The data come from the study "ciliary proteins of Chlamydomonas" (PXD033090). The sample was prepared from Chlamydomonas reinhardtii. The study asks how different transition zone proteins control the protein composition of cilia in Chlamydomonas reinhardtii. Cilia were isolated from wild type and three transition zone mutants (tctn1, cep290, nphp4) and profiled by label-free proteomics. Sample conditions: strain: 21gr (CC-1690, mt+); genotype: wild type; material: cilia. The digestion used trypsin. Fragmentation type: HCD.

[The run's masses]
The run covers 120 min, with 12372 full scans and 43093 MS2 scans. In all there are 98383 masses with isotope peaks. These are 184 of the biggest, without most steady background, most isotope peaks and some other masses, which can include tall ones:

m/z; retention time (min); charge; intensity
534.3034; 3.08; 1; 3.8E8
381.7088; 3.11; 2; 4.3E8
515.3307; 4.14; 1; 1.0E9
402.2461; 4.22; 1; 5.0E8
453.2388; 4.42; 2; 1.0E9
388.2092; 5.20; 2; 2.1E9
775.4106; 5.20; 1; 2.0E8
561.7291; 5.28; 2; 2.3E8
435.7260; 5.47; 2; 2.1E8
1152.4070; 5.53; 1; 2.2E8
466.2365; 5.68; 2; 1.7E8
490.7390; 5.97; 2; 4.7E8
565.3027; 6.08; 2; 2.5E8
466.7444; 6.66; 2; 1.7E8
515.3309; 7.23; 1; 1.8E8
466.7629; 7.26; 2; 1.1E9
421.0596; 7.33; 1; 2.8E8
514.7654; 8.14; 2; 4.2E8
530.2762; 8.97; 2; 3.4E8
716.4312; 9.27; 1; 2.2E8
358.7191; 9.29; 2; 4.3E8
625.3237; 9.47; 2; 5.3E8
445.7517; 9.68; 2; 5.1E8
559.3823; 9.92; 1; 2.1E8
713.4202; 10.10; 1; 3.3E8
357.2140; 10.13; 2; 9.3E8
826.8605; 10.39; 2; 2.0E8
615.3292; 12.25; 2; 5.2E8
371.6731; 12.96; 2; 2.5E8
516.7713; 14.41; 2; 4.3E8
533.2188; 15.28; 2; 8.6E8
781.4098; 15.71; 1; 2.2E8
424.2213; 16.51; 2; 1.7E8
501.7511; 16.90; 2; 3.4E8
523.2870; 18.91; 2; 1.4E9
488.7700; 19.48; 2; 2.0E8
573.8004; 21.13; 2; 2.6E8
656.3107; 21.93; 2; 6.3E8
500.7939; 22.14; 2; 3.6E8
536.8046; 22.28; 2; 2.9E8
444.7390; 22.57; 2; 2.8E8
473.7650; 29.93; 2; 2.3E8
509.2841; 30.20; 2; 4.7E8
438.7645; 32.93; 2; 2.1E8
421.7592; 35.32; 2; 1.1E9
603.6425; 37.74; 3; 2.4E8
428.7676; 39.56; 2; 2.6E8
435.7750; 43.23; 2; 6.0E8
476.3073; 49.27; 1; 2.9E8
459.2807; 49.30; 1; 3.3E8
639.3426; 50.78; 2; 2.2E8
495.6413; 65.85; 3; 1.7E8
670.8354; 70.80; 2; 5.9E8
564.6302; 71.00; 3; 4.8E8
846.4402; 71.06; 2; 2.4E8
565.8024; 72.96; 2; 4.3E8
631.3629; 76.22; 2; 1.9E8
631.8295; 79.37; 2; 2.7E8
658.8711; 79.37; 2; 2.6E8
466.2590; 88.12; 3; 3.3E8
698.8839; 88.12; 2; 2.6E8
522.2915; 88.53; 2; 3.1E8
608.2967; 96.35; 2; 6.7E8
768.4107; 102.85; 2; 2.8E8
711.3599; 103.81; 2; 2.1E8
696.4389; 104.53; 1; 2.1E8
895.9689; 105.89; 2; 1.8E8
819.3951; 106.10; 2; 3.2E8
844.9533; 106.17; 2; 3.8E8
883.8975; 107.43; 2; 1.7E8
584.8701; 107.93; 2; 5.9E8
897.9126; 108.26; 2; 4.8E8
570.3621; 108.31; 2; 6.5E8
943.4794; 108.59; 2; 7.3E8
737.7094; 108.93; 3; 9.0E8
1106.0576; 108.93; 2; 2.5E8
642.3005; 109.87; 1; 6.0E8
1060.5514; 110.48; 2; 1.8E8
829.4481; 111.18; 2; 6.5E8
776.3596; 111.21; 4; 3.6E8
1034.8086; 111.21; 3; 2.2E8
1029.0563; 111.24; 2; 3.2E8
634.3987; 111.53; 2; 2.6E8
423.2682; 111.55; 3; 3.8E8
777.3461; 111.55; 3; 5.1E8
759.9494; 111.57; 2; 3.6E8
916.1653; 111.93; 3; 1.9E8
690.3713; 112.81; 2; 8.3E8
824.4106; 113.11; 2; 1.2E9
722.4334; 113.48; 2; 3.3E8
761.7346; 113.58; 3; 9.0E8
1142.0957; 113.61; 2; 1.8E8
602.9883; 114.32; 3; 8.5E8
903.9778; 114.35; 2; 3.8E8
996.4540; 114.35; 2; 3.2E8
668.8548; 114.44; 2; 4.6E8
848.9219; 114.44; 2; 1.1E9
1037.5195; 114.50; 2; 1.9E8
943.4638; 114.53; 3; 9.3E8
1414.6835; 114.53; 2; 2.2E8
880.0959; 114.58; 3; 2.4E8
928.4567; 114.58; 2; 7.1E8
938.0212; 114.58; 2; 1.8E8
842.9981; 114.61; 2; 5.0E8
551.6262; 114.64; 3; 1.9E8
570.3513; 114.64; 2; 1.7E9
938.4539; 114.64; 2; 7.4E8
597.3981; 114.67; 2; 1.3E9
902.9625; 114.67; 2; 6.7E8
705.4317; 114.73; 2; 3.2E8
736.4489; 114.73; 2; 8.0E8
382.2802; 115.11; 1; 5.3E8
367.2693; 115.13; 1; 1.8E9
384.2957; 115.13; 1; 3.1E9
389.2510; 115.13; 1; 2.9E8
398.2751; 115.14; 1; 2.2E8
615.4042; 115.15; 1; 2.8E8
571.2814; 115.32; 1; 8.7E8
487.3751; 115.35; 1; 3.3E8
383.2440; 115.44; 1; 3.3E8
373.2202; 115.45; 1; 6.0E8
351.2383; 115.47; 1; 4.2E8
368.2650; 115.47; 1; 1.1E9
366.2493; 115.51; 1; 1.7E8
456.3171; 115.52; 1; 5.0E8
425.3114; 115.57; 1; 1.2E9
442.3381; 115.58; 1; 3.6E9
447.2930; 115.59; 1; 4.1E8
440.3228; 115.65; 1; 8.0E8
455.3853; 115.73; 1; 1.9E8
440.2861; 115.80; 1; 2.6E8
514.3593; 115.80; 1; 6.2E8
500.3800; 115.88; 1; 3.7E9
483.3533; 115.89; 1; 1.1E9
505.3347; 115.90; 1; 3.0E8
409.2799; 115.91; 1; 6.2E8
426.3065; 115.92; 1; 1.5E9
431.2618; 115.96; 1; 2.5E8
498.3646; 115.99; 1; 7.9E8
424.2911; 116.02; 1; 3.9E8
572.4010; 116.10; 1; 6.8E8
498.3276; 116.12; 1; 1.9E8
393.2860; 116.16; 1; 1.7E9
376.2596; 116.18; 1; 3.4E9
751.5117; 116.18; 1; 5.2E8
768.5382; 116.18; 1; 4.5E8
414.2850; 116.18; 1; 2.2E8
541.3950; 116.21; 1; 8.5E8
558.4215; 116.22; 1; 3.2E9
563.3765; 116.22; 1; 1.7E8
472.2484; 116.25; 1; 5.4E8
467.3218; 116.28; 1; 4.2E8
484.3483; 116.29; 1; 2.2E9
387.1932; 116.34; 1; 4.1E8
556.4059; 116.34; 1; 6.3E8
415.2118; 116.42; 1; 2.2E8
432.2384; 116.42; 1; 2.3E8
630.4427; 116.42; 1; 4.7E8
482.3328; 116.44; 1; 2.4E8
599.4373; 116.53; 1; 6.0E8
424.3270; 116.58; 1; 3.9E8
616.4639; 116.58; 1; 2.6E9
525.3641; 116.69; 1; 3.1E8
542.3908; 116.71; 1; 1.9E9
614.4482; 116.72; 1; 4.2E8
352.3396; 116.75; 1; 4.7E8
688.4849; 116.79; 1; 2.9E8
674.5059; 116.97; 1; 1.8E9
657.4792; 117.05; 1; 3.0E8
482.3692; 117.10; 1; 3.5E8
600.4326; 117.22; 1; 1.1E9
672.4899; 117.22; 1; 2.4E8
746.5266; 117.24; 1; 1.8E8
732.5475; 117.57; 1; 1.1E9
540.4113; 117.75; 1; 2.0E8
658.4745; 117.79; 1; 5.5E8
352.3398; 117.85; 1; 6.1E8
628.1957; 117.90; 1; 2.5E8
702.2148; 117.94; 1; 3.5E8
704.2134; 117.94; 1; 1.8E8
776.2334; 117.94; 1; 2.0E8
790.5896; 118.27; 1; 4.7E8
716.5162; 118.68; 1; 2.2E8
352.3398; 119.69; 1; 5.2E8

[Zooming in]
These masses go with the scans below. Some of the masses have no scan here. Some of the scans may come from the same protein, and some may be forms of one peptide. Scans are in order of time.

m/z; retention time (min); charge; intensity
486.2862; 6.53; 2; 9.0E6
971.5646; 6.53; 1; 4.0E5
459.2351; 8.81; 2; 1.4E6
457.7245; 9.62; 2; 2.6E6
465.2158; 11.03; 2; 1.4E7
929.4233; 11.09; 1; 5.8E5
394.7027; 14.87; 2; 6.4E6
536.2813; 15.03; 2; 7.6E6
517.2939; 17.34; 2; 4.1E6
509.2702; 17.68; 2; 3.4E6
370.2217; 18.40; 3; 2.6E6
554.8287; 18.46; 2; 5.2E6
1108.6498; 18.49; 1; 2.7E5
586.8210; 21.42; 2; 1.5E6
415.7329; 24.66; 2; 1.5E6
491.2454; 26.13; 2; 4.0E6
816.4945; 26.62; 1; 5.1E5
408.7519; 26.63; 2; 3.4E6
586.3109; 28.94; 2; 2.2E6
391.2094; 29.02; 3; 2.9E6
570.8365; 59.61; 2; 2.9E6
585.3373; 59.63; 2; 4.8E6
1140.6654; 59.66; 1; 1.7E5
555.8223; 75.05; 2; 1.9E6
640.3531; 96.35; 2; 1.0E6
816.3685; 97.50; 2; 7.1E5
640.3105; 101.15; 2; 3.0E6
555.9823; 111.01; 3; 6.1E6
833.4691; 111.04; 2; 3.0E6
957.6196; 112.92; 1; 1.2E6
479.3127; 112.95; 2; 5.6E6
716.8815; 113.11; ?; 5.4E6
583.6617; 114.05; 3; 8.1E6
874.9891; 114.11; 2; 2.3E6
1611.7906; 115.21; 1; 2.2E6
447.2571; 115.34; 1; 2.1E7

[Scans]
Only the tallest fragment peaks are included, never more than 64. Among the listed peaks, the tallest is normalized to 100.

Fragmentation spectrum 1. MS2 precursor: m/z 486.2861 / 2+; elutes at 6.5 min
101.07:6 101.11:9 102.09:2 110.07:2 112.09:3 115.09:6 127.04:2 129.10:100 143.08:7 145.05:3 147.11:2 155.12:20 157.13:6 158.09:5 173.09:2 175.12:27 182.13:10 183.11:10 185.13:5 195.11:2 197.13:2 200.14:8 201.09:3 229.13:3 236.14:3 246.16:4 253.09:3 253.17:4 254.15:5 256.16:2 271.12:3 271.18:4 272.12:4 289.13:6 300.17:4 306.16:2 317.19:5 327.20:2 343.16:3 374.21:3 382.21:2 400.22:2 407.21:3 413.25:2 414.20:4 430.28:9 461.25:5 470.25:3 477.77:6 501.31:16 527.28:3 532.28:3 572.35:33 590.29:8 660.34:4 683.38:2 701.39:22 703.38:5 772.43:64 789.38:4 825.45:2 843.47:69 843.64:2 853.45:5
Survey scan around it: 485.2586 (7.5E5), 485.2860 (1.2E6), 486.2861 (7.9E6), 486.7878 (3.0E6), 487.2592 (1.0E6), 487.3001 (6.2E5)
Proposed sequence: KAAEAALAAR
Confidence in the match: secure
Protein: AAA+ ATPase domain-containing protein (CHLRE_17g747247v5, A0A2K3CS49)
Ion assignments:
101.11: a1
112.09: imm(R-NH3)
115.09: internal AA-CO
143.08: internal AA
157.13: internal AL-CO
158.09: y1-NH3
173.09: internal AE-CO
175.12: y1
182.13: b2-H2O
183.11: b2-NH3
185.13: internal AL
200.14: b2
201.09: internal AE
229.13: y2-NH3
246.16: y2
253.17: b3-H2O
254.15: b3-NH3
256.16: internal AAL
271.18: b3
272.12: internal AAE
300.17: y3-NH3
317.19: y3
327.20: internal AALA
343.16: internal AAEA
382.21: b4-H2O
400.22: b4
413.25: y4-NH3
430.28: y4
477.77: prec-NH3^2
501.31: y5
572.35: y6
683.38: y7-H2O
701.39: y7
772.43: y8
825.45: y9-H2O
843.47: y9

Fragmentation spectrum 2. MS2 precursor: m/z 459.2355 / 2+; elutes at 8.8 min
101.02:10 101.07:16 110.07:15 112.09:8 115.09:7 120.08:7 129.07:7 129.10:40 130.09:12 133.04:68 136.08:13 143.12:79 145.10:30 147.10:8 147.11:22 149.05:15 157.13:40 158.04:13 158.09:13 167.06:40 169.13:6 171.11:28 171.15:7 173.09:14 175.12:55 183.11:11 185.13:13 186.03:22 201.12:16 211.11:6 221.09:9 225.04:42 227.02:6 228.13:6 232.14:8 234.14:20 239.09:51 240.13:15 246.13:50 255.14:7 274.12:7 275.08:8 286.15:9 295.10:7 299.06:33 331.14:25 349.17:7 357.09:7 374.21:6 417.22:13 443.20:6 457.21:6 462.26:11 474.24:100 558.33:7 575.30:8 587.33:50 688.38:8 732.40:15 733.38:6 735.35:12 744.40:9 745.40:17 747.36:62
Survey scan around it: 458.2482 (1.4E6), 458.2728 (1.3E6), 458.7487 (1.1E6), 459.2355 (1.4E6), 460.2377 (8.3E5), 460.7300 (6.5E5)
Proposed sequence: AVC[+57.0215]LGGQGR
Confidence in the match: secure
Protein: AAA+ ATPase domain-containing protein (CHLRE_17g747247v5, A0A2K3CS49)
Ion assignments:
101.07: imm(Q)
112.09: imm(R-NH3)
133.04: imm(C(cam))
143.12: a2
158.09: y1-NH3
171.11: b2
175.12: y1
228.13: internal LGG
232.14: y2
331.14: b3
417.22: y4
457.21: y5-NH3
474.24: y5
587.33: y6
747.36: y7

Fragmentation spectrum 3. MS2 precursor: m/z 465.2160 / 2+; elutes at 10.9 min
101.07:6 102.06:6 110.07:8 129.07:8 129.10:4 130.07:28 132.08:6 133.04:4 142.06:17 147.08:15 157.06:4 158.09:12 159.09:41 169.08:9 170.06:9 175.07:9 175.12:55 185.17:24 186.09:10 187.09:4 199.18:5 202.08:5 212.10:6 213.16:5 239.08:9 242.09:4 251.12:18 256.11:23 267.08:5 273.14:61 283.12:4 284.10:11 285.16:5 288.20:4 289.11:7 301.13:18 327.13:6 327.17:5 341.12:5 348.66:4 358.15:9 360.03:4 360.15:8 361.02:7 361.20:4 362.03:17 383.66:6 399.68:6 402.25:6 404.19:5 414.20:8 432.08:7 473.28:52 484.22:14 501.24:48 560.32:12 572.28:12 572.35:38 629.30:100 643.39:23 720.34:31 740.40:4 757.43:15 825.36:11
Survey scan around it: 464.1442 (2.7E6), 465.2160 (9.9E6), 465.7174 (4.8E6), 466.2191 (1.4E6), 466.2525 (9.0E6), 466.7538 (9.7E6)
Proposed sequence: NWGAPNDR
Confidence in the match: secure
Protein: Uncharacterized protein (CHLRE_03g152250v5, A0A2K3DVS0)
Ion assignments:
101.07: internal GA-CO
129.07: internal GA
158.09: y1-NH3
159.09: imm(W)
175.12: y1
212.10: internal PN
251.12: y4^2
273.14: a2
283.12: b2-H2O
284.10: b2-NH3
301.13: b2
327.13: internal PND
341.12: b3-NH3
358.15: b3
399.68: y7-NH3^2
404.19: y3
484.22: y4-NH3
501.24: y4
572.28: y5
629.30: y6

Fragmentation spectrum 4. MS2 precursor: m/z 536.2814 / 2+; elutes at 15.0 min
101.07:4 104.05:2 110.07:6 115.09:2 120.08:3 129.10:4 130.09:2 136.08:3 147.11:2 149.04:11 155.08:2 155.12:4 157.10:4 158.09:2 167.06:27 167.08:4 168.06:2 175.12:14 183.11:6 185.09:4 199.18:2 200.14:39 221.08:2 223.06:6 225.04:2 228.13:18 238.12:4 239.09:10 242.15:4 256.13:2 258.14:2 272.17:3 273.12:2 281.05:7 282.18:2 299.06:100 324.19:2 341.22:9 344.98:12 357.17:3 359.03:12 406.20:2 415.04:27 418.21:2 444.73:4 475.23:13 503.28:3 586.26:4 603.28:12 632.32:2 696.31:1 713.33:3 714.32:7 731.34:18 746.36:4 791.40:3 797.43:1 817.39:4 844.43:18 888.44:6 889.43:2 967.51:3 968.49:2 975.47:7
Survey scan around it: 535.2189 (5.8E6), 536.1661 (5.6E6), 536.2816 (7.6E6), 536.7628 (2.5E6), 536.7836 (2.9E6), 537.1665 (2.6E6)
Proposed sequence: NLLQQGGADR
Confidence in the match: secure
Protein: AAA+ ATPase domain-containing protein (CHLRE_17g747247v5, A0A2K3CS49)
Ion assignments:
101.07: imm(Q)
158.09: y1-NH3
175.12: y1
200.14: a2
228.13: b2
238.12: y5^2
273.12: y2-NH3
324.19: b3-NH3
341.22: b3
357.17: y7-H2O^2
418.21: y4
475.23: y5
586.26: y6-NH3
603.28: y6
713.33: y7-H2O
714.32: y7-NH3
731.34: y7
844.43: y8

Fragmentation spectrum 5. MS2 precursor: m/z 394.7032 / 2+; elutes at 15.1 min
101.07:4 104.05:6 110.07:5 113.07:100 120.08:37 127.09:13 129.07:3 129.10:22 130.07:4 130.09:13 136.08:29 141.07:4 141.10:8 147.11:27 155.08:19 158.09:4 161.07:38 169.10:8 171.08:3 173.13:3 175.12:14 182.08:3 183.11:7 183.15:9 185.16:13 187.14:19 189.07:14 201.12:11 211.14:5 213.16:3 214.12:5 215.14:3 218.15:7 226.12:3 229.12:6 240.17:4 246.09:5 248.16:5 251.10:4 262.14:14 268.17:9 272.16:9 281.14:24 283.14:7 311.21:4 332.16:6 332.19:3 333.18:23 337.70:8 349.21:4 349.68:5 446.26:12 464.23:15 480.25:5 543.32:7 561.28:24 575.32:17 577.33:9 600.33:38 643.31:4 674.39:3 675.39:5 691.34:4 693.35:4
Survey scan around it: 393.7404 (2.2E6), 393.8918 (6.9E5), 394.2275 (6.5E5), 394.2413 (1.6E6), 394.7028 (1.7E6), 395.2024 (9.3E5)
Proposed sequence: GMGPLADK
Confidence in the match: secure
Protein: AAA+ ATPase domain-containing protein (CHLRE_17g747247v5, A0A2K3CS49)
Ion assignments:
104.05: imm(M)
129.10: y1-H2O
130.09: y1-NH3
147.11: y1
161.07: a2
189.07: b2
246.09: b3
262.14: y2
268.17: internal GPL
272.16: y5^2
333.18: y3
446.26: y4
543.32: y5
600.33: y6

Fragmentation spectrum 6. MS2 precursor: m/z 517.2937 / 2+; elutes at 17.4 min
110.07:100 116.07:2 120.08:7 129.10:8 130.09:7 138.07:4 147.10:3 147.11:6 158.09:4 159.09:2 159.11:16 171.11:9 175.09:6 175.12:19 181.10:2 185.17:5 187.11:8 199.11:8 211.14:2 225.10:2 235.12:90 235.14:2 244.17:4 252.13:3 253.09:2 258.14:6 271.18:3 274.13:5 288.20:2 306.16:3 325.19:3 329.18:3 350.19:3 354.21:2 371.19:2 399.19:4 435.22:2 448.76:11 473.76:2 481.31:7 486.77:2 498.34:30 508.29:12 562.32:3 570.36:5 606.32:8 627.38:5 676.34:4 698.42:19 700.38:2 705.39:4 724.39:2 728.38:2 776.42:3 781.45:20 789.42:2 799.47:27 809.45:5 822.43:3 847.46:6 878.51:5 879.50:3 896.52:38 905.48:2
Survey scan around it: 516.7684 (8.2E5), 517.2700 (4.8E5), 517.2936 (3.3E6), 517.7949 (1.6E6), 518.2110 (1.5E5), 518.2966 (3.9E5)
Proposed sequence: HPTAEPLLR
Confidence in the match: secure
Protein: AAA+ ATPase domain-containing protein (CHLRE_17g747247v5, A0A2K3CS49)
Ion assignments:
110.07: imm(H)
158.09: y1-NH3
171.11: internal PT-CO
175.12: y1
181.10: internal PT-H2O
199.11: internal PT
211.14: internal PL
235.12: b2
271.18: y2-NH3
288.20: y2
399.19: internal PTAE
448.76: y8^2
481.31: y4-NH3
498.34: y4
508.29: prec-H2O^2
627.38: y5
698.42: y6
728.38: b7-H2O
781.45: y7-H2O
799.47: y7
878.51: y8-H2O
879.50: y8-NH3
896.52: y8

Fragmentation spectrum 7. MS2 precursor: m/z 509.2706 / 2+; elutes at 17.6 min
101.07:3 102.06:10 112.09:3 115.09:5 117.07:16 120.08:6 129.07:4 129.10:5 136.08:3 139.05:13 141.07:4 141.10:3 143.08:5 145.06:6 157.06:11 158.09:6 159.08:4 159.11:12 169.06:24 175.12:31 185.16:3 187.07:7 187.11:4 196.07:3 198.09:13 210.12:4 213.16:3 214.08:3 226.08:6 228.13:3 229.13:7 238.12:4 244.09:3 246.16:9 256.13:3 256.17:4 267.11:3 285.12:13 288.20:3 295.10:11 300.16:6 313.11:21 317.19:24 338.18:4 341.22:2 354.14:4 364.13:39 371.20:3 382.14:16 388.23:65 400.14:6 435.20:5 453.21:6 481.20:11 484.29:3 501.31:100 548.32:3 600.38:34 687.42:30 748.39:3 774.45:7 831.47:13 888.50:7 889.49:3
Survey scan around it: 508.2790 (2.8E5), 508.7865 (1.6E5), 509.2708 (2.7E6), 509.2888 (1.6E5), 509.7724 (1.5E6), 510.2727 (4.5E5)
Proposed sequence: EGGSSVLAAAR
Confidence in the match: secure
Protein: AAA+ ATPase domain-containing protein (CHLRE_17g747247v5, A0A2K3CS49)
Ion assignments:
102.06: a1
112.09: imm(R-NH3)
115.09: internal AA-CO
117.07: internal GS-CO
143.08: internal AA
145.06: internal GS
158.09: y1-NH3
159.08: a2
159.11: internal SV-CO
169.06: b2-H2O
175.12: y1
185.16: internal VL-CO
187.07: b2
187.11: internal SV
213.16: internal VL
226.08: b3-H2O
229.13: y2-NH3
244.09: b3
246.16: y2
256.17: internal LAA
300.16: y3-NH3
313.11: b4-H2O
317.19: y3
371.20: y4-NH3
388.23: y4
400.14: b5-H2O
484.29: y5-NH3
501.31: y5
600.38: y6
687.42: y7
774.45: y8
831.47: y9
888.50: y10

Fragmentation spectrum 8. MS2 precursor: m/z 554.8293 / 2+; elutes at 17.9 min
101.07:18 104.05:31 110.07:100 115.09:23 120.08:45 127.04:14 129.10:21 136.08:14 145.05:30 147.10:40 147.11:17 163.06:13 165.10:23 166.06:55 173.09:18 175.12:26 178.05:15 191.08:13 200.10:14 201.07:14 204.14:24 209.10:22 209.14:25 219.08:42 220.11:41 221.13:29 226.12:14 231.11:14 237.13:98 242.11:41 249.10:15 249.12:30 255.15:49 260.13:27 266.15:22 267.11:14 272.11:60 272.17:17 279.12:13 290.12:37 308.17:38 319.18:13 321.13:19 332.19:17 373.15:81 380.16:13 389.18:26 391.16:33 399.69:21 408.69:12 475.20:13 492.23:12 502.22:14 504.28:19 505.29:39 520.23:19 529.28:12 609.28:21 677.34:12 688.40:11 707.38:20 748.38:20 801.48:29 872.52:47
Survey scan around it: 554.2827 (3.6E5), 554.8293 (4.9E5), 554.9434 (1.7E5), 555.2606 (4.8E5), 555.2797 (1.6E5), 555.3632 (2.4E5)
Proposed sequence: VHALALTAQGK
Confidence in the match: secure
Protein: AAA+ ATPase domain-containing protein (CHLRE_17g747247v5, A0A2K3CS49)
Ion assignments:
101.07: imm(Q)
110.07: imm(H)
129.10: y1-H2O
147.11: y1
204.14: y2
209.14: a2
237.13: b2
308.17: b3
332.19: y3
504.28: y5
505.29: y10^2
688.40: y7
801.48: y8
872.52: y9

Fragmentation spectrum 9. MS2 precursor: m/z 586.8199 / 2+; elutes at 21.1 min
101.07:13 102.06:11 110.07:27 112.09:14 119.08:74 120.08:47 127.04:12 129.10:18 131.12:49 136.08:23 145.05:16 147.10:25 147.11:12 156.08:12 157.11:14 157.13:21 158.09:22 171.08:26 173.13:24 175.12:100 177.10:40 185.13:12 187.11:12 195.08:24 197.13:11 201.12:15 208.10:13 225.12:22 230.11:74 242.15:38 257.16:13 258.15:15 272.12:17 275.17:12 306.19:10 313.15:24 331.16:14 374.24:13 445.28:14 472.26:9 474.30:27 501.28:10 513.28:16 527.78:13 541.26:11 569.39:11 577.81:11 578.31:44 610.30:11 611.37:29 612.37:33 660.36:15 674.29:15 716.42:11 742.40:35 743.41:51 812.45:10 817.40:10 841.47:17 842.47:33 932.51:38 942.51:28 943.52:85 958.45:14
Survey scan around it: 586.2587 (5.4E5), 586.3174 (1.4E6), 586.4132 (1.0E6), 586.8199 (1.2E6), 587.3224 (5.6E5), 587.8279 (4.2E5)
Proposed sequence: TQTVMHSLVR at M+1
Confidence in the match: secure
Protein: AAA+ ATPase domain-containing protein (CHLRE_17g747247v5, A0A2K3CS49)
Ion assignments:
101.07: imm(Q)
110.07: imm(H)
112.09: imm(R-NH3)
157.11: y1-H2O
158.09: y1-NH3
175.12: y1
230.11: b2
257.16: y2-NH3
306.19: y5^2
313.15: b3-H2O
331.16: b3
474.30: y4
611.37: y5
612.37: y5 13C
742.40: y6
743.41: y6 13C
841.47: y7
842.47: y7 13C
942.51: y8
943.52: y8 13C

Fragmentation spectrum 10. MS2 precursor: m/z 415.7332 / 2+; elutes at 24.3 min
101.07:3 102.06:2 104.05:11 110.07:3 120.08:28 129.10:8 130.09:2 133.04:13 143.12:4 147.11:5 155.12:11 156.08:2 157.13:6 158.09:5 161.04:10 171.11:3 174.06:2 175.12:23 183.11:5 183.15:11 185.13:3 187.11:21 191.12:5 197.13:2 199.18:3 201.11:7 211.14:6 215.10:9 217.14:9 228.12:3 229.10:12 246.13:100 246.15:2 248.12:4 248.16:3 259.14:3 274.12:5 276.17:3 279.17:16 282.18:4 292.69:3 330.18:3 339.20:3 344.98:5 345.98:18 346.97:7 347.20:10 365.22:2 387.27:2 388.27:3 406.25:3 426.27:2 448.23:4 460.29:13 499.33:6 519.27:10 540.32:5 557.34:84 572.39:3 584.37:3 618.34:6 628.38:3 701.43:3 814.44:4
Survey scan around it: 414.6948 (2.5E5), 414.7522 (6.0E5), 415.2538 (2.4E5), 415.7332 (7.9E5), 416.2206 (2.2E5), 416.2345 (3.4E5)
Proposed sequence: C[+57.0215]LPLATR
Confidence in the match: probable
Protein: AAA+ ATPase domain-containing protein (CHLRE_17g747247v5, A0A2K3CS49)
Ion assignments:
133.04: a1
157.13: internal LA-CO
158.09: y1-NH3
175.12: y1
183.15: internal LP-CO
185.13: internal LA
211.14: internal LP
246.13: a2
259.14: y2-NH3
274.12: b2
276.17: y2
279.17: y5^2
282.18: internal PLA
330.18: y3-NH3
347.20: y3
460.29: y4
540.32: y5-NH3
557.34: y5

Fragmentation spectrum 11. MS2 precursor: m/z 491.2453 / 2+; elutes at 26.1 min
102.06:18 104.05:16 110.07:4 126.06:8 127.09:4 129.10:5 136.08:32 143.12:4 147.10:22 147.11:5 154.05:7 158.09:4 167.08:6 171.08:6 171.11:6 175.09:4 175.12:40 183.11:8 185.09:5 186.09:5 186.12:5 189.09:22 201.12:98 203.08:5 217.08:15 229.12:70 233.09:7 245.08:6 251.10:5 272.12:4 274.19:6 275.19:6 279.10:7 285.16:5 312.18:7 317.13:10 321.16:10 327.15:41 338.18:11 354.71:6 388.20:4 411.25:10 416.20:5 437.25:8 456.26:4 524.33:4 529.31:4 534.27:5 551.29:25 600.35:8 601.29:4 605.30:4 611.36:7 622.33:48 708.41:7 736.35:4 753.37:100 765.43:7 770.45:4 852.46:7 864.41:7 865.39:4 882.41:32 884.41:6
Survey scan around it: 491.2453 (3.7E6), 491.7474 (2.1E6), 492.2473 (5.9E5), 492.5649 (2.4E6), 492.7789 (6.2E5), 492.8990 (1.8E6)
Proposed sequence: VEMANVYR
Confidence in the match: secure
Protein: AAA+ ATPase domain-containing protein (CHLRE_17g747247v5, A0A2K3CS49)
Ion assignments:
102.06: imm(E)
104.05: imm(M)
136.08: imm(Y)
158.09: y1-NH3
175.09: internal MA-CO
175.12: y1
186.09: internal AN
201.12: a2
203.08: internal MA
229.12: b2
285.16: internal ANV
317.13: internal MAN
321.16: y2-NH3
338.18: y2
416.20: internal MANV
437.25: y3
534.27: y4-NH3
551.29: y4
605.30: y5-NH3
622.33: y5
736.35: y6-NH3
753.37: y6
864.41: y7-H2O
865.39: y7-NH3
882.41: y7

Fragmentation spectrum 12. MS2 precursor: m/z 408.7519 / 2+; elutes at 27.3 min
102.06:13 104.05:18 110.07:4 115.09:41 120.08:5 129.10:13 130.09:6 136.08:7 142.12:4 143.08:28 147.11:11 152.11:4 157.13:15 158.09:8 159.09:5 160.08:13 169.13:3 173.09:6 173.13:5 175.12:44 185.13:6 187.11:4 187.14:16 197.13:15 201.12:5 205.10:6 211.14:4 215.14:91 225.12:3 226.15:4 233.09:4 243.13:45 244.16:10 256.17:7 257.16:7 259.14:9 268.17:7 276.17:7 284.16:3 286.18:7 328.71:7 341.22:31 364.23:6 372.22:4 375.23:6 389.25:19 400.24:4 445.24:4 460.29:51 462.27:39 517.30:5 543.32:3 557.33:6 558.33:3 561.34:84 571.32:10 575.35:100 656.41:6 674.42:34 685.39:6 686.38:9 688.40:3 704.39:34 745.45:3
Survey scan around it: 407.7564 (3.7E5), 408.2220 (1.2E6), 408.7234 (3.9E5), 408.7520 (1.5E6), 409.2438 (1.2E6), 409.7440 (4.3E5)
Proposed sequence: AALTALTR
Confidence in the match: secure
Protein: AAA+ ATPase domain-containing protein (CHLRE_17g747247v5, A0A2K3CS49)
Ion assignments:
115.09: a2
143.08: b2
158.09: y1-NH3
175.12: y1
256.17: b3
259.14: y2-NH3
268.17: internal ALT-H2O
276.17: y2
286.18: internal ALT
328.71: y6-H2O^2
364.23: y7-H2O^2
372.22: y3-NH3
389.25: y3
400.24: prec-NH3^2
460.29: y4
543.32: y5-H2O
561.34: y5
656.41: y6-H2O
674.42: y6

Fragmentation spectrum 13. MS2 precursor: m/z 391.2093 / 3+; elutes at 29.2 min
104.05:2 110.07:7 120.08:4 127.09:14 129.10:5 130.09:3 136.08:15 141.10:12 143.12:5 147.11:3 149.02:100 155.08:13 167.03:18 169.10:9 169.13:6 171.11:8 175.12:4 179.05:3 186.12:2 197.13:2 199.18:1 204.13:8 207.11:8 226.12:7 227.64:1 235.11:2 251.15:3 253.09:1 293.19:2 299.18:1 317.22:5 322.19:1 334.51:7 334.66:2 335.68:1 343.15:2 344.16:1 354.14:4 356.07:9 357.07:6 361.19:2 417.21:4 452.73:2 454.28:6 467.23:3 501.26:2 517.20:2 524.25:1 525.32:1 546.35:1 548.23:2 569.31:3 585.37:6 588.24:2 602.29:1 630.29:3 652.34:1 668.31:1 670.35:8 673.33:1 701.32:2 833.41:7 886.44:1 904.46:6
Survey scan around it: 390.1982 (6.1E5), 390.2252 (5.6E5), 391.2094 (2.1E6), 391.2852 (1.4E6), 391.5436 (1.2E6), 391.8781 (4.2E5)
Proposed sequence: LGPAYTDHLGK
Confidence in the match: secure
Protein: AAA+ ATPase domain-containing protein (CHLRE_17g747247v5, A0A2K3CS49)
Ion assignments:
110.07: imm(H)
129.10: y1-H2O
130.09: y1-NH3
136.08: imm(Y)
143.12: a2
147.11: y1
171.11: b2
186.12: y2-H2O
204.13: y2
226.12: internal GPA
227.64: y4^2
317.22: y3
334.51: y9^3
335.68: y6^2
354.14: internal TDH
417.21: y7^2
452.73: y8^2
454.28: y4
467.23: internal TDHL
501.26: y9^2
517.20: internal YTDH
548.23: internal PAYTD
569.31: y5
652.34: y6-H2O
670.35: y6
833.41: y7
886.44: y8-H2O
904.46: y8

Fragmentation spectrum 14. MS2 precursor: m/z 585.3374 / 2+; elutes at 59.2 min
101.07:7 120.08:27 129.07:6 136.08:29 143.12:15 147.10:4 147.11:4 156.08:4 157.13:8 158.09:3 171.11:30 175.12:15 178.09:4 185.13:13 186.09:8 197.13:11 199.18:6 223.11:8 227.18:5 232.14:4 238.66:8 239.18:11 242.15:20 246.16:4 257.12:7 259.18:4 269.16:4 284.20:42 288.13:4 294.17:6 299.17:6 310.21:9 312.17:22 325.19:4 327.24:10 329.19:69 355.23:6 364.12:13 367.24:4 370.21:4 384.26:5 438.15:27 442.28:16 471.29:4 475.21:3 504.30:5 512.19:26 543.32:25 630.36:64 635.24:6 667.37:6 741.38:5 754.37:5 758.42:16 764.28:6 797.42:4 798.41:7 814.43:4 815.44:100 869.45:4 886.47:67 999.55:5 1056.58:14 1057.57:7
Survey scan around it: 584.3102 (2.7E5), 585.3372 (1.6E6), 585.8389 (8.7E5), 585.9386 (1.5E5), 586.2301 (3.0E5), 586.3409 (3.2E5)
Proposed sequence: LGLAGQSTLPGR
Confidence in the match: secure
Protein: AAA+ ATPase domain-containing protein (CHLRE_17g747247v5, A0A2K3CS49)
Ion assignments:
101.07: imm(Q)
129.07: internal AG
143.12: a2
157.13: internal LA-CO
158.09: y1-NH3
171.11: b2
175.12: y1
185.13: internal LA
186.09: internal GQ
232.14: y2
242.15: internal GLA
257.12: internal AGQ
284.20: b3
299.17: internal GLAG
312.17: y3-NH3
327.24: a4
329.19: y3
355.23: b4
370.21: internal LAGQ
442.28: y4
543.32: y5
630.36: y6
758.42: y7
797.42: y8-H2O
798.41: y8-NH3
815.44: y8
869.45: y9-NH3
886.47: y9
999.55: y10
1056.58: y11

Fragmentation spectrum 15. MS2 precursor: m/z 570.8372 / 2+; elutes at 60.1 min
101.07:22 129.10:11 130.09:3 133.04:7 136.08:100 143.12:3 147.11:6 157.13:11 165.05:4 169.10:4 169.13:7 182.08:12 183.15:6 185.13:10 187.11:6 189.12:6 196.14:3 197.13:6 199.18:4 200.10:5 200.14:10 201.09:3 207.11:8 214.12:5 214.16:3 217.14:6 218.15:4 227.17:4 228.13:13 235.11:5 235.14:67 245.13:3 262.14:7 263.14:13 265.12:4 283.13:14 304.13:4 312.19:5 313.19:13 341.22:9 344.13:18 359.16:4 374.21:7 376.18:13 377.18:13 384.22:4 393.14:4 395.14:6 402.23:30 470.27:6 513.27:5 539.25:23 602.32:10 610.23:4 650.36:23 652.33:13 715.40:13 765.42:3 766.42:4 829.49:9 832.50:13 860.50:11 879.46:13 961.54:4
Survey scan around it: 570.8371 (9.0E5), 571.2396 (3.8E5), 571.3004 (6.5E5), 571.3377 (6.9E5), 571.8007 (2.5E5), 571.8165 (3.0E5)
Proposed sequence: LAQLLAEPSAK
Confidence in the match: secure
Protein: AAA+ ATPase domain-containing protein (CHLRE_17g747247v5, A0A2K3CS49)
Ion assignments:
101.07: imm(Q)
129.10: y1-H2O
130.09: y1-NH3
147.11: y1
157.13: a2
185.13: b2
200.14: y2-H2O
218.15: y2
313.19: b3
384.22: y4-H2O
402.23: y4
513.27: y5-H2O
602.32: y6
715.40: y7
Apparently also in the isolation window: YVNLIYNDK, 2+, precursor 571.30. Ions: y2 262.14, b2 263.14, y3 376.18, b3 377.18, y4 539.25, y5 652.33, y6 765.42, b6 766.42, y7 879.46

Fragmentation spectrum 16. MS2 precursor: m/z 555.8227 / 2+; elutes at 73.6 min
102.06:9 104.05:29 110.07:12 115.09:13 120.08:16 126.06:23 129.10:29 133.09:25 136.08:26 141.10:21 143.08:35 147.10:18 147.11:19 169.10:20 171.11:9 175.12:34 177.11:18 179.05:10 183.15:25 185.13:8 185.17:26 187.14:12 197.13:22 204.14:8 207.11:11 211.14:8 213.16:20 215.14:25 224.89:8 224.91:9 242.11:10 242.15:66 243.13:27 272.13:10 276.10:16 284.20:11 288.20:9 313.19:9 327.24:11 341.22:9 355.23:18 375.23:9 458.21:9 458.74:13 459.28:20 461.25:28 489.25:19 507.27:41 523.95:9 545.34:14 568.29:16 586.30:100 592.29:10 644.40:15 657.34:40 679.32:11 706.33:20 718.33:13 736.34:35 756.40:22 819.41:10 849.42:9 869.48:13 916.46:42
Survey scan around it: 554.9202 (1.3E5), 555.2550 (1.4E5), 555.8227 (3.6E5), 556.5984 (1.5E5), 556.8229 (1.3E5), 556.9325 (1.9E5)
Proposed sequence: AAVLVAPPGMGK
Confidence in the match: secure
Protein: AAA+ ATPase domain-containing protein (CHLRE_17g747247v5, A0A2K3CS49)
Ion assignments:
104.05: imm(M)
115.09: a2
129.10: y1-H2O
143.08: b2
147.11: y1
204.14: y2
242.15: b3
284.20: internal AVL
327.24: a4
355.23: b4
489.25: y5
586.30: y6
657.34: y7
756.40: y8

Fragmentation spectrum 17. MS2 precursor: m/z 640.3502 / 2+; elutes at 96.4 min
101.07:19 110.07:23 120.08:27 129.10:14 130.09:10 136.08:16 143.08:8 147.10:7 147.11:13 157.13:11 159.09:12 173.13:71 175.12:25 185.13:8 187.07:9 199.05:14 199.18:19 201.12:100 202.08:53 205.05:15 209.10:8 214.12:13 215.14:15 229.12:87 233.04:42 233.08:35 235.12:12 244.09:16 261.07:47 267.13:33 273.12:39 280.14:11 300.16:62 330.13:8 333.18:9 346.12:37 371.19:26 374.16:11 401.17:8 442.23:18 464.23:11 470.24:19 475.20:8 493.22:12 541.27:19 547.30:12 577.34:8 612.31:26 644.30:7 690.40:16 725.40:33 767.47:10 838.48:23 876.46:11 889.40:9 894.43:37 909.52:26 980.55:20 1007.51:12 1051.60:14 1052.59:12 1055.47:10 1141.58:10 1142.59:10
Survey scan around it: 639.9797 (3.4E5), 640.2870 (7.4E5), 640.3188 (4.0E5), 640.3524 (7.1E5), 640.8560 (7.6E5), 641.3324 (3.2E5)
Proposed sequence: DLAAALLAAHADK
Confidence in the match: probable
Protein: AAA+ ATPase domain-containing protein (CHLRE_17g747247v5, A0A2K3CS49)
Ion assignments:
110.07: imm(H)
129.10: y1-H2O
130.09: y1-NH3
147.11: y1
201.12: a2
214.12: internal AAA
229.12: b2
280.14: internal AAH
300.16: b3
333.18: y3
371.19: b4
442.23: b5
470.24: y4
541.27: y5
612.31: y6
725.40: y7
838.48: y8
909.52: y9
980.55: y10

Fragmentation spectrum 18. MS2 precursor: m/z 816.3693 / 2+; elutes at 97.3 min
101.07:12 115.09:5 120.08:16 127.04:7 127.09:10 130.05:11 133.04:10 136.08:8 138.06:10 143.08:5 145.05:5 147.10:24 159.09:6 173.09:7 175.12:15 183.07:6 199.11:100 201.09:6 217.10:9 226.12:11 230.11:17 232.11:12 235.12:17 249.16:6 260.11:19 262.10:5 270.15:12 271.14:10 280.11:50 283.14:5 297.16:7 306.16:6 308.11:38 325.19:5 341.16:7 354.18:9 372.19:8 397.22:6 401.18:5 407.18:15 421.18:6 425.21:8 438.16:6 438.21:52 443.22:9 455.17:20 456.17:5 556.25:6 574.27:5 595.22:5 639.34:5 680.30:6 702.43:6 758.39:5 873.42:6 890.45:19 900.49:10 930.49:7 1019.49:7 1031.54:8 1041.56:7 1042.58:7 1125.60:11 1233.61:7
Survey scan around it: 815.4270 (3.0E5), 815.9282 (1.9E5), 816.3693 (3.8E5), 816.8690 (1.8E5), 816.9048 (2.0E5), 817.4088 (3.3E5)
Proposed sequence: no reliable match

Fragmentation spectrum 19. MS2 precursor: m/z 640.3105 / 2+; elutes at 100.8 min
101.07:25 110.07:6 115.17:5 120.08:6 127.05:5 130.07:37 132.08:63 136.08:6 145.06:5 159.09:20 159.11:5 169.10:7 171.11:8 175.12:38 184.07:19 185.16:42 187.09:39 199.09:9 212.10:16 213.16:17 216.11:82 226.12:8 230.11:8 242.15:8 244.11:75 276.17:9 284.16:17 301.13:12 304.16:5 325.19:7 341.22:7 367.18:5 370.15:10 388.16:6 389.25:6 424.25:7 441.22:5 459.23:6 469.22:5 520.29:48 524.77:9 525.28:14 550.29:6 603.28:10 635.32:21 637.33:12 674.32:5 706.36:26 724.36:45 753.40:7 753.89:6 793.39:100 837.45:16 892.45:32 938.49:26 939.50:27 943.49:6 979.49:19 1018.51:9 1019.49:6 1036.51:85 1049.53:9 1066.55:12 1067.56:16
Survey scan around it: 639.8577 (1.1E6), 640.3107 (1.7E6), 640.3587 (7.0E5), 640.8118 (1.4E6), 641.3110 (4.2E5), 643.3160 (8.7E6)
Proposed sequence: GWGSVSADMLTR
Confidence in the match: secure
Protein: AAA+ ATPase domain-containing protein (CHLRE_17g747247v5, A0A2K3CS49)
Ion assignments:
127.05: internal GS-H2O
145.06: internal GS
159.09: imm(W)
175.12: y1
216.11: a2
244.11: b2
276.17: y2
301.13: b3
370.15: b4-H2O
388.16: b4
389.25: y3
469.22: b5-H2O
520.29: y4
603.28: y11-NH3^2
635.32: y5
706.36: y6
793.39: y7
892.45: y8
979.49: y9
1018.51: y10-H2O
1019.49: y10-NH3
1036.51: y10
Apparently also in the isolation window: VLQTISSFVER, 2+, precursor 639.86. Ions: b2 213.16, y2 304.16, b3 341.22, y4 550.29, y5 637.33, y6 724.36, y7 837.45, y8 938.49, y9 1066.55

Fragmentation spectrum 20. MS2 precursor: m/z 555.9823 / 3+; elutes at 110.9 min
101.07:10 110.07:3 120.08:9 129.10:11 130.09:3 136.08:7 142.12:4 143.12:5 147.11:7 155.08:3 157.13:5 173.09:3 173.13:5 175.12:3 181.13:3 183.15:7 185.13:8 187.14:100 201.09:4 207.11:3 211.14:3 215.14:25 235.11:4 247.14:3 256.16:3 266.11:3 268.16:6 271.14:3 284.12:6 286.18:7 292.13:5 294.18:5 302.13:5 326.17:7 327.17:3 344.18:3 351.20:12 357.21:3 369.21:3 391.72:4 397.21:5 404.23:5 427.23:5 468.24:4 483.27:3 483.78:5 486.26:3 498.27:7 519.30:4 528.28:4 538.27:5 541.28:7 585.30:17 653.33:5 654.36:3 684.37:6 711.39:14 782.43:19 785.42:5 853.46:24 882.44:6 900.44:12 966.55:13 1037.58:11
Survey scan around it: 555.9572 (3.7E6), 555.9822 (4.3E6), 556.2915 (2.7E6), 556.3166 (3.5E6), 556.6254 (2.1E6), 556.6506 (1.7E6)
Proposed sequence: TIEATLALAAGLHTAGR
Confidence in the match: secure
Protein: AAA+ ATPase domain-containing protein (CHLRE_17g747247v5, A0A2K3CS49)
Ion assignments:
110.07: imm(H)
155.08: internal AT-H2O
157.13: internal LA-CO
173.09: internal AT
175.12: y1
185.13: internal LA
187.14: a2
201.09: internal EA
215.14: b2
256.16: internal ALA
268.16: internal ATL-H2O
271.14: y5^2
284.12: internal EAT-H2O
286.18: internal ATL
302.13: internal EAT
326.17: b3-H2O
344.18: b3
357.21: internal ATLA
391.72: y8^2
397.21: b4-H2O
404.23: y4
427.23: y9^2
483.78: y10^2
519.30: y11^2
541.28: y5
654.36: y6
711.39: y7
782.43: y8
853.46: y9
966.55: y10
1037.58: y11
Apparently also in the isolation window: KYTYPIDTVSFGFK, 3+, precursor 555.96. Ions: y1 147.11, y2 294.18, y3 351.20, y4 498.27, y5 585.30, b5 653.33, y6 684.37, y7 785.42, y8 900.44

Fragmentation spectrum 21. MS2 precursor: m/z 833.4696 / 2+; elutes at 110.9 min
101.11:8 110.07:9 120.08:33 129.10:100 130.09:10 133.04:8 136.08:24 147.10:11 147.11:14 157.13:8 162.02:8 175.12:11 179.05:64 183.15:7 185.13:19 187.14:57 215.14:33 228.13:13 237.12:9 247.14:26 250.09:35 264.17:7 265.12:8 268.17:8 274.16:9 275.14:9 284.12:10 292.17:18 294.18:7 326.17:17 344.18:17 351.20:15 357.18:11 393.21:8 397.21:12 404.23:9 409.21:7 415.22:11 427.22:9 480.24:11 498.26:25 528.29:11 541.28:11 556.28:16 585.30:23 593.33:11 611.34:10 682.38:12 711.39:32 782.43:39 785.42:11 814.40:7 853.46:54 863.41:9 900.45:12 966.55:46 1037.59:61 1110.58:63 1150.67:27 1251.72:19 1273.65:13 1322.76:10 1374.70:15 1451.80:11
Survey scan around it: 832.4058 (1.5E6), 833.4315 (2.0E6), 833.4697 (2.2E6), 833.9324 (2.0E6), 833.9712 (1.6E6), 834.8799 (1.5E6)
The same neutral mass as scan 20, in a different charge state and at about the same time. Shared peaks include that scan's y1, y4, y5, y7, y8, y9, y10 and y11.
Proposed sequence: TIEATLALAAGLHTAGR
Confidence in the match: secure
Protein: AAA+ ATPase domain-containing protein (CHLRE_17g747247v5, A0A2K3CS49)
Ion assignments:
110.07: imm(H)
157.13: internal LA-CO
175.12: y1
185.13: internal LA
187.14: a2
215.14: b2
326.17: b3-H2O
344.18: b3
397.21: b4-H2O
404.23: y4
415.22: b4
498.26: b5-H2O
541.28: y5
611.34: b6-H2O
682.38: b14^2
711.39: y7
782.43: y8
853.46: y9
966.55: y10
1037.59: y11
1150.67: y12
1251.72: y13
1322.76: y14
1451.80: y15
Apparently also in the isolation window: KYTYPIDTVSFGFK, 2+, precursor 833.43. Ions: y1 147.11, b2 292.17, y2 294.18, y3 351.20, b3 393.21, b4 556.28, y5 585.30, y7 785.42, y8 900.45, y10 1110.58, y11 1273.65, y12 1374.70

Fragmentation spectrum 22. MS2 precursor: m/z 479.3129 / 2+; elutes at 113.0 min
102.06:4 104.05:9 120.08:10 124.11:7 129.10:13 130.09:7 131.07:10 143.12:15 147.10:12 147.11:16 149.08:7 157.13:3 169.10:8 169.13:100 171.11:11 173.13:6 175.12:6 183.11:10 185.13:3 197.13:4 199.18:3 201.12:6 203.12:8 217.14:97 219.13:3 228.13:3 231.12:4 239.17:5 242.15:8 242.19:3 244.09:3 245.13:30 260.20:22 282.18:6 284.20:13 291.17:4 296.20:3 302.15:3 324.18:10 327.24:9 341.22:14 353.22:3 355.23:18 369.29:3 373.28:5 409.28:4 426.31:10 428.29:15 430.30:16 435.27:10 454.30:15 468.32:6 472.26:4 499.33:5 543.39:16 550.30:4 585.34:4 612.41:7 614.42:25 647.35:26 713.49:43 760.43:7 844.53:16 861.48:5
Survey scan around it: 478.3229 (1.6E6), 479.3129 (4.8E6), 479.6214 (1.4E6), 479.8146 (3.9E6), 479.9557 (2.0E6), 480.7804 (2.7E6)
Proposed sequence: IMVALGLIK
Confidence in the match: secure
Protein: AAA+ ATPase domain-containing protein (CHLRE_17g747247v5, A0A2K3CS49)
Ion assignments:
104.05: imm(M)
129.10: y1-H2O
130.09: y1-NH3
147.11: y1
217.14: a2
242.15: internal ALG
242.19: y2-H2O
245.13: b2
260.20: y2
284.20: internal VAL
302.15: internal MVA
341.22: internal VALG
355.23: internal ALGL
373.28: y3
430.30: y4
543.39: y5
585.34: b6
614.42: y6
713.49: y7
844.53: y8

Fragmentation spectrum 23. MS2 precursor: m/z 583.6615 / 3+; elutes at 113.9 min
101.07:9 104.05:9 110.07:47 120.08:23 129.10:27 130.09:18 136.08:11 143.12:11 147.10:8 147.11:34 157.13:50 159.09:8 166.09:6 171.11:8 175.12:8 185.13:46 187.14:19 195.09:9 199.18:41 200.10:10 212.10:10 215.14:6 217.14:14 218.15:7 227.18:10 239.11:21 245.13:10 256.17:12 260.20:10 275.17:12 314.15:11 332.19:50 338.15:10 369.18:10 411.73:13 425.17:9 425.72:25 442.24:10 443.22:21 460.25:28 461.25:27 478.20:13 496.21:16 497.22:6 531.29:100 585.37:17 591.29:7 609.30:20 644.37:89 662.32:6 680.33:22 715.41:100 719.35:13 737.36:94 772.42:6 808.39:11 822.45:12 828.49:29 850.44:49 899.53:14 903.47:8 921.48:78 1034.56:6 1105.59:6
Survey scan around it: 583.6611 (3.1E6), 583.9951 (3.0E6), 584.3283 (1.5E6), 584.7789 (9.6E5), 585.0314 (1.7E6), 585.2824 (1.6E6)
Proposed sequence: EAHSALAGLALAIAQGGAK
Confidence in the match: secure
Protein: AAA+ ATPase domain-containing protein (CHLRE_17g747247v5, A0A2K3CS49)
Ion assignments:
101.07: imm(Q)
110.07: imm(H)
129.10: y1-H2O
130.09: y1-NH3
143.12: internal GL-CO
147.11: y1
157.13: internal AL-CO
171.11: internal GL
185.13: internal AL
200.10: internal AQ
218.15: y2
256.17: internal ALA
275.17: y3
314.15: internal AQGG
332.19: y4
338.15: b3
369.18: b8^2
425.17: b4
425.72: b9^2
443.22: y5-NH3
460.25: y5
461.25: b10^2
478.20: b5-H2O
496.21: b5
531.29: y6
591.29: b6-H2O
609.30: b6
644.37: y7
662.32: b7-H2O
680.33: b7
715.41: y8
719.35: b8-H2O
737.36: b8
822.45: a9
828.49: y9
850.44: b9
899.53: y10
903.47: b10-H2O
921.48: b10
1034.56: b11
1105.59: b12

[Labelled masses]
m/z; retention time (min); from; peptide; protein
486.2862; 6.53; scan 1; KAAEAALAAR; AAA+ ATPase domain-containing protein (A0A2K3CS49)
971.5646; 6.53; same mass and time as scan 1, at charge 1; KAAEAALAAR; AAA+ ATPase domain-containing protein (A0A2K3CS49)
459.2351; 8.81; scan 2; AVC[+57.0215]LGGQGR; AAA+ ATPase domain-containing protein (A0A2K3CS49)
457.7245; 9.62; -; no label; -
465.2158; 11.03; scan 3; NWGAPNDR; Uncharacterized protein (A0A2K3DVS0)
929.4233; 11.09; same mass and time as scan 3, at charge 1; NWGAPNDR; Uncharacterized protein (A0A2K3DVS0)
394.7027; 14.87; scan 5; GMGPLADK; AAA+ ATPase domain-containing protein (A0A2K3CS49)
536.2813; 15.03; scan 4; NLLQQGGADR; AAA+ ATPase domain-containing protein (A0A2K3CS49)
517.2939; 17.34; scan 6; HPTAEPLLR; AAA+ ATPase domain-containing protein (A0A2K3CS49)
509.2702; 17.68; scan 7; EGGSSVLAAAR; AAA+ ATPase domain-containing protein (A0A2K3CS49)
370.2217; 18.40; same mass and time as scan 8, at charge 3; VHALALTAQGK; AAA+ ATPase domain-containing protein (A0A2K3CS49)
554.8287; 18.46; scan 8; VHALALTAQGK; AAA+ ATPase domain-containing protein (A0A2K3CS49)
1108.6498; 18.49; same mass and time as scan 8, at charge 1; VHALALTAQGK; AAA+ ATPase domain-containing protein (A0A2K3CS49)
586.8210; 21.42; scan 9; TQTVMHSLVR at M+1; AAA+ ATPase domain-containing protein (A0A2K3CS49)
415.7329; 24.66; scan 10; C[+57.0215]LPLATR; AAA+ ATPase domain-containing protein (A0A2K3CS49)
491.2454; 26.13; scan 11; VEMANVYR; AAA+ ATPase domain-containing protein (A0A2K3CS49)
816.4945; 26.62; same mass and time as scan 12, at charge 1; AALTALTR; AAA+ ATPase domain-containing protein (A0A2K3CS49)
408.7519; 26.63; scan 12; AALTALTR; AAA+ ATPase domain-containing protein (A0A2K3CS49)
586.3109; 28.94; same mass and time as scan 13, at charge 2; LGPAYTDHLGK; AAA+ ATPase domain-containing protein (A0A2K3CS49)
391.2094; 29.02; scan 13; LGPAYTDHLGK; AAA+ ATPase domain-containing protein (A0A2K3CS49)
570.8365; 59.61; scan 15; LAQLLAEPSAK; AAA+ ATPase domain-containing protein (A0A2K3CS49)
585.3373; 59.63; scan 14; LGLAGQSTLPGR; AAA+ ATPase domain-containing protein (A0A2K3CS49)
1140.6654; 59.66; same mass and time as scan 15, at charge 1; LAQLLAEPSAK; AAA+ ATPase domain-containing protein (A0A2K3CS49)
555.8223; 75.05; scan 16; AAVLVAPPGMGK; AAA+ ATPase domain-containing protein (A0A2K3CS49)
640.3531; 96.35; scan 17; DLAAALLAAHADK; AAA+ ATPase domain-containing protein (A0A2K3CS49)
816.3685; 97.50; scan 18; no label; -
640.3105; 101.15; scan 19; GWGSVSADMLTR; AAA+ ATPase domain-containing protein (A0A2K3CS49)
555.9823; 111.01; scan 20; TIEATLALAAGLHTAGR; AAA+ ATPase domain-containing protein (A0A2K3CS49)
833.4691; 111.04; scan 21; TIEATLALAAGLHTAGR; AAA+ ATPase domain-containing protein (A0A2K3CS49)
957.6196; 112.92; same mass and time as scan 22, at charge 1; IMVALGLIK; AAA+ ATPase domain-containing protein (A0A2K3CS49)
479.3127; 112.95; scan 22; IMVALGLIK; AAA+ ATPase domain-containing protein (A0A2K3CS49)
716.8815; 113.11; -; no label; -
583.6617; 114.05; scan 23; EAHSALAGLALAIAQGGAK; AAA+ ATPase domain-containing protein (A0A2K3CS49)
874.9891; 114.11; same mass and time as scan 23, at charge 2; EAHSALAGLALAIAQGGAK; AAA+ ATPase domain-containing protein (A0A2K3CS49)
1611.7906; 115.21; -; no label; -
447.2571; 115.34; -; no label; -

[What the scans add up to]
- Scans 1, 2, 4, 5, 6, 7, 8, 9, 10, 11, 12, 13, 14, 15, 16, 17, 19, 20, 21, 22 and 23: 20 peptides of AAA+ ATPase domain-containing protein (CHLRE_17g747247v5, A0A2K3CS49). These scans cover residues 350-361, 371-381, 421-433, 481-499, 606-617, 656-664, 783-789, 891-910, 912-921, 963-973, 1072-1090, 1204-1220, 1314-1323, 1403-1412, 1447-1464 and 1507-1525 of its 1846 residues.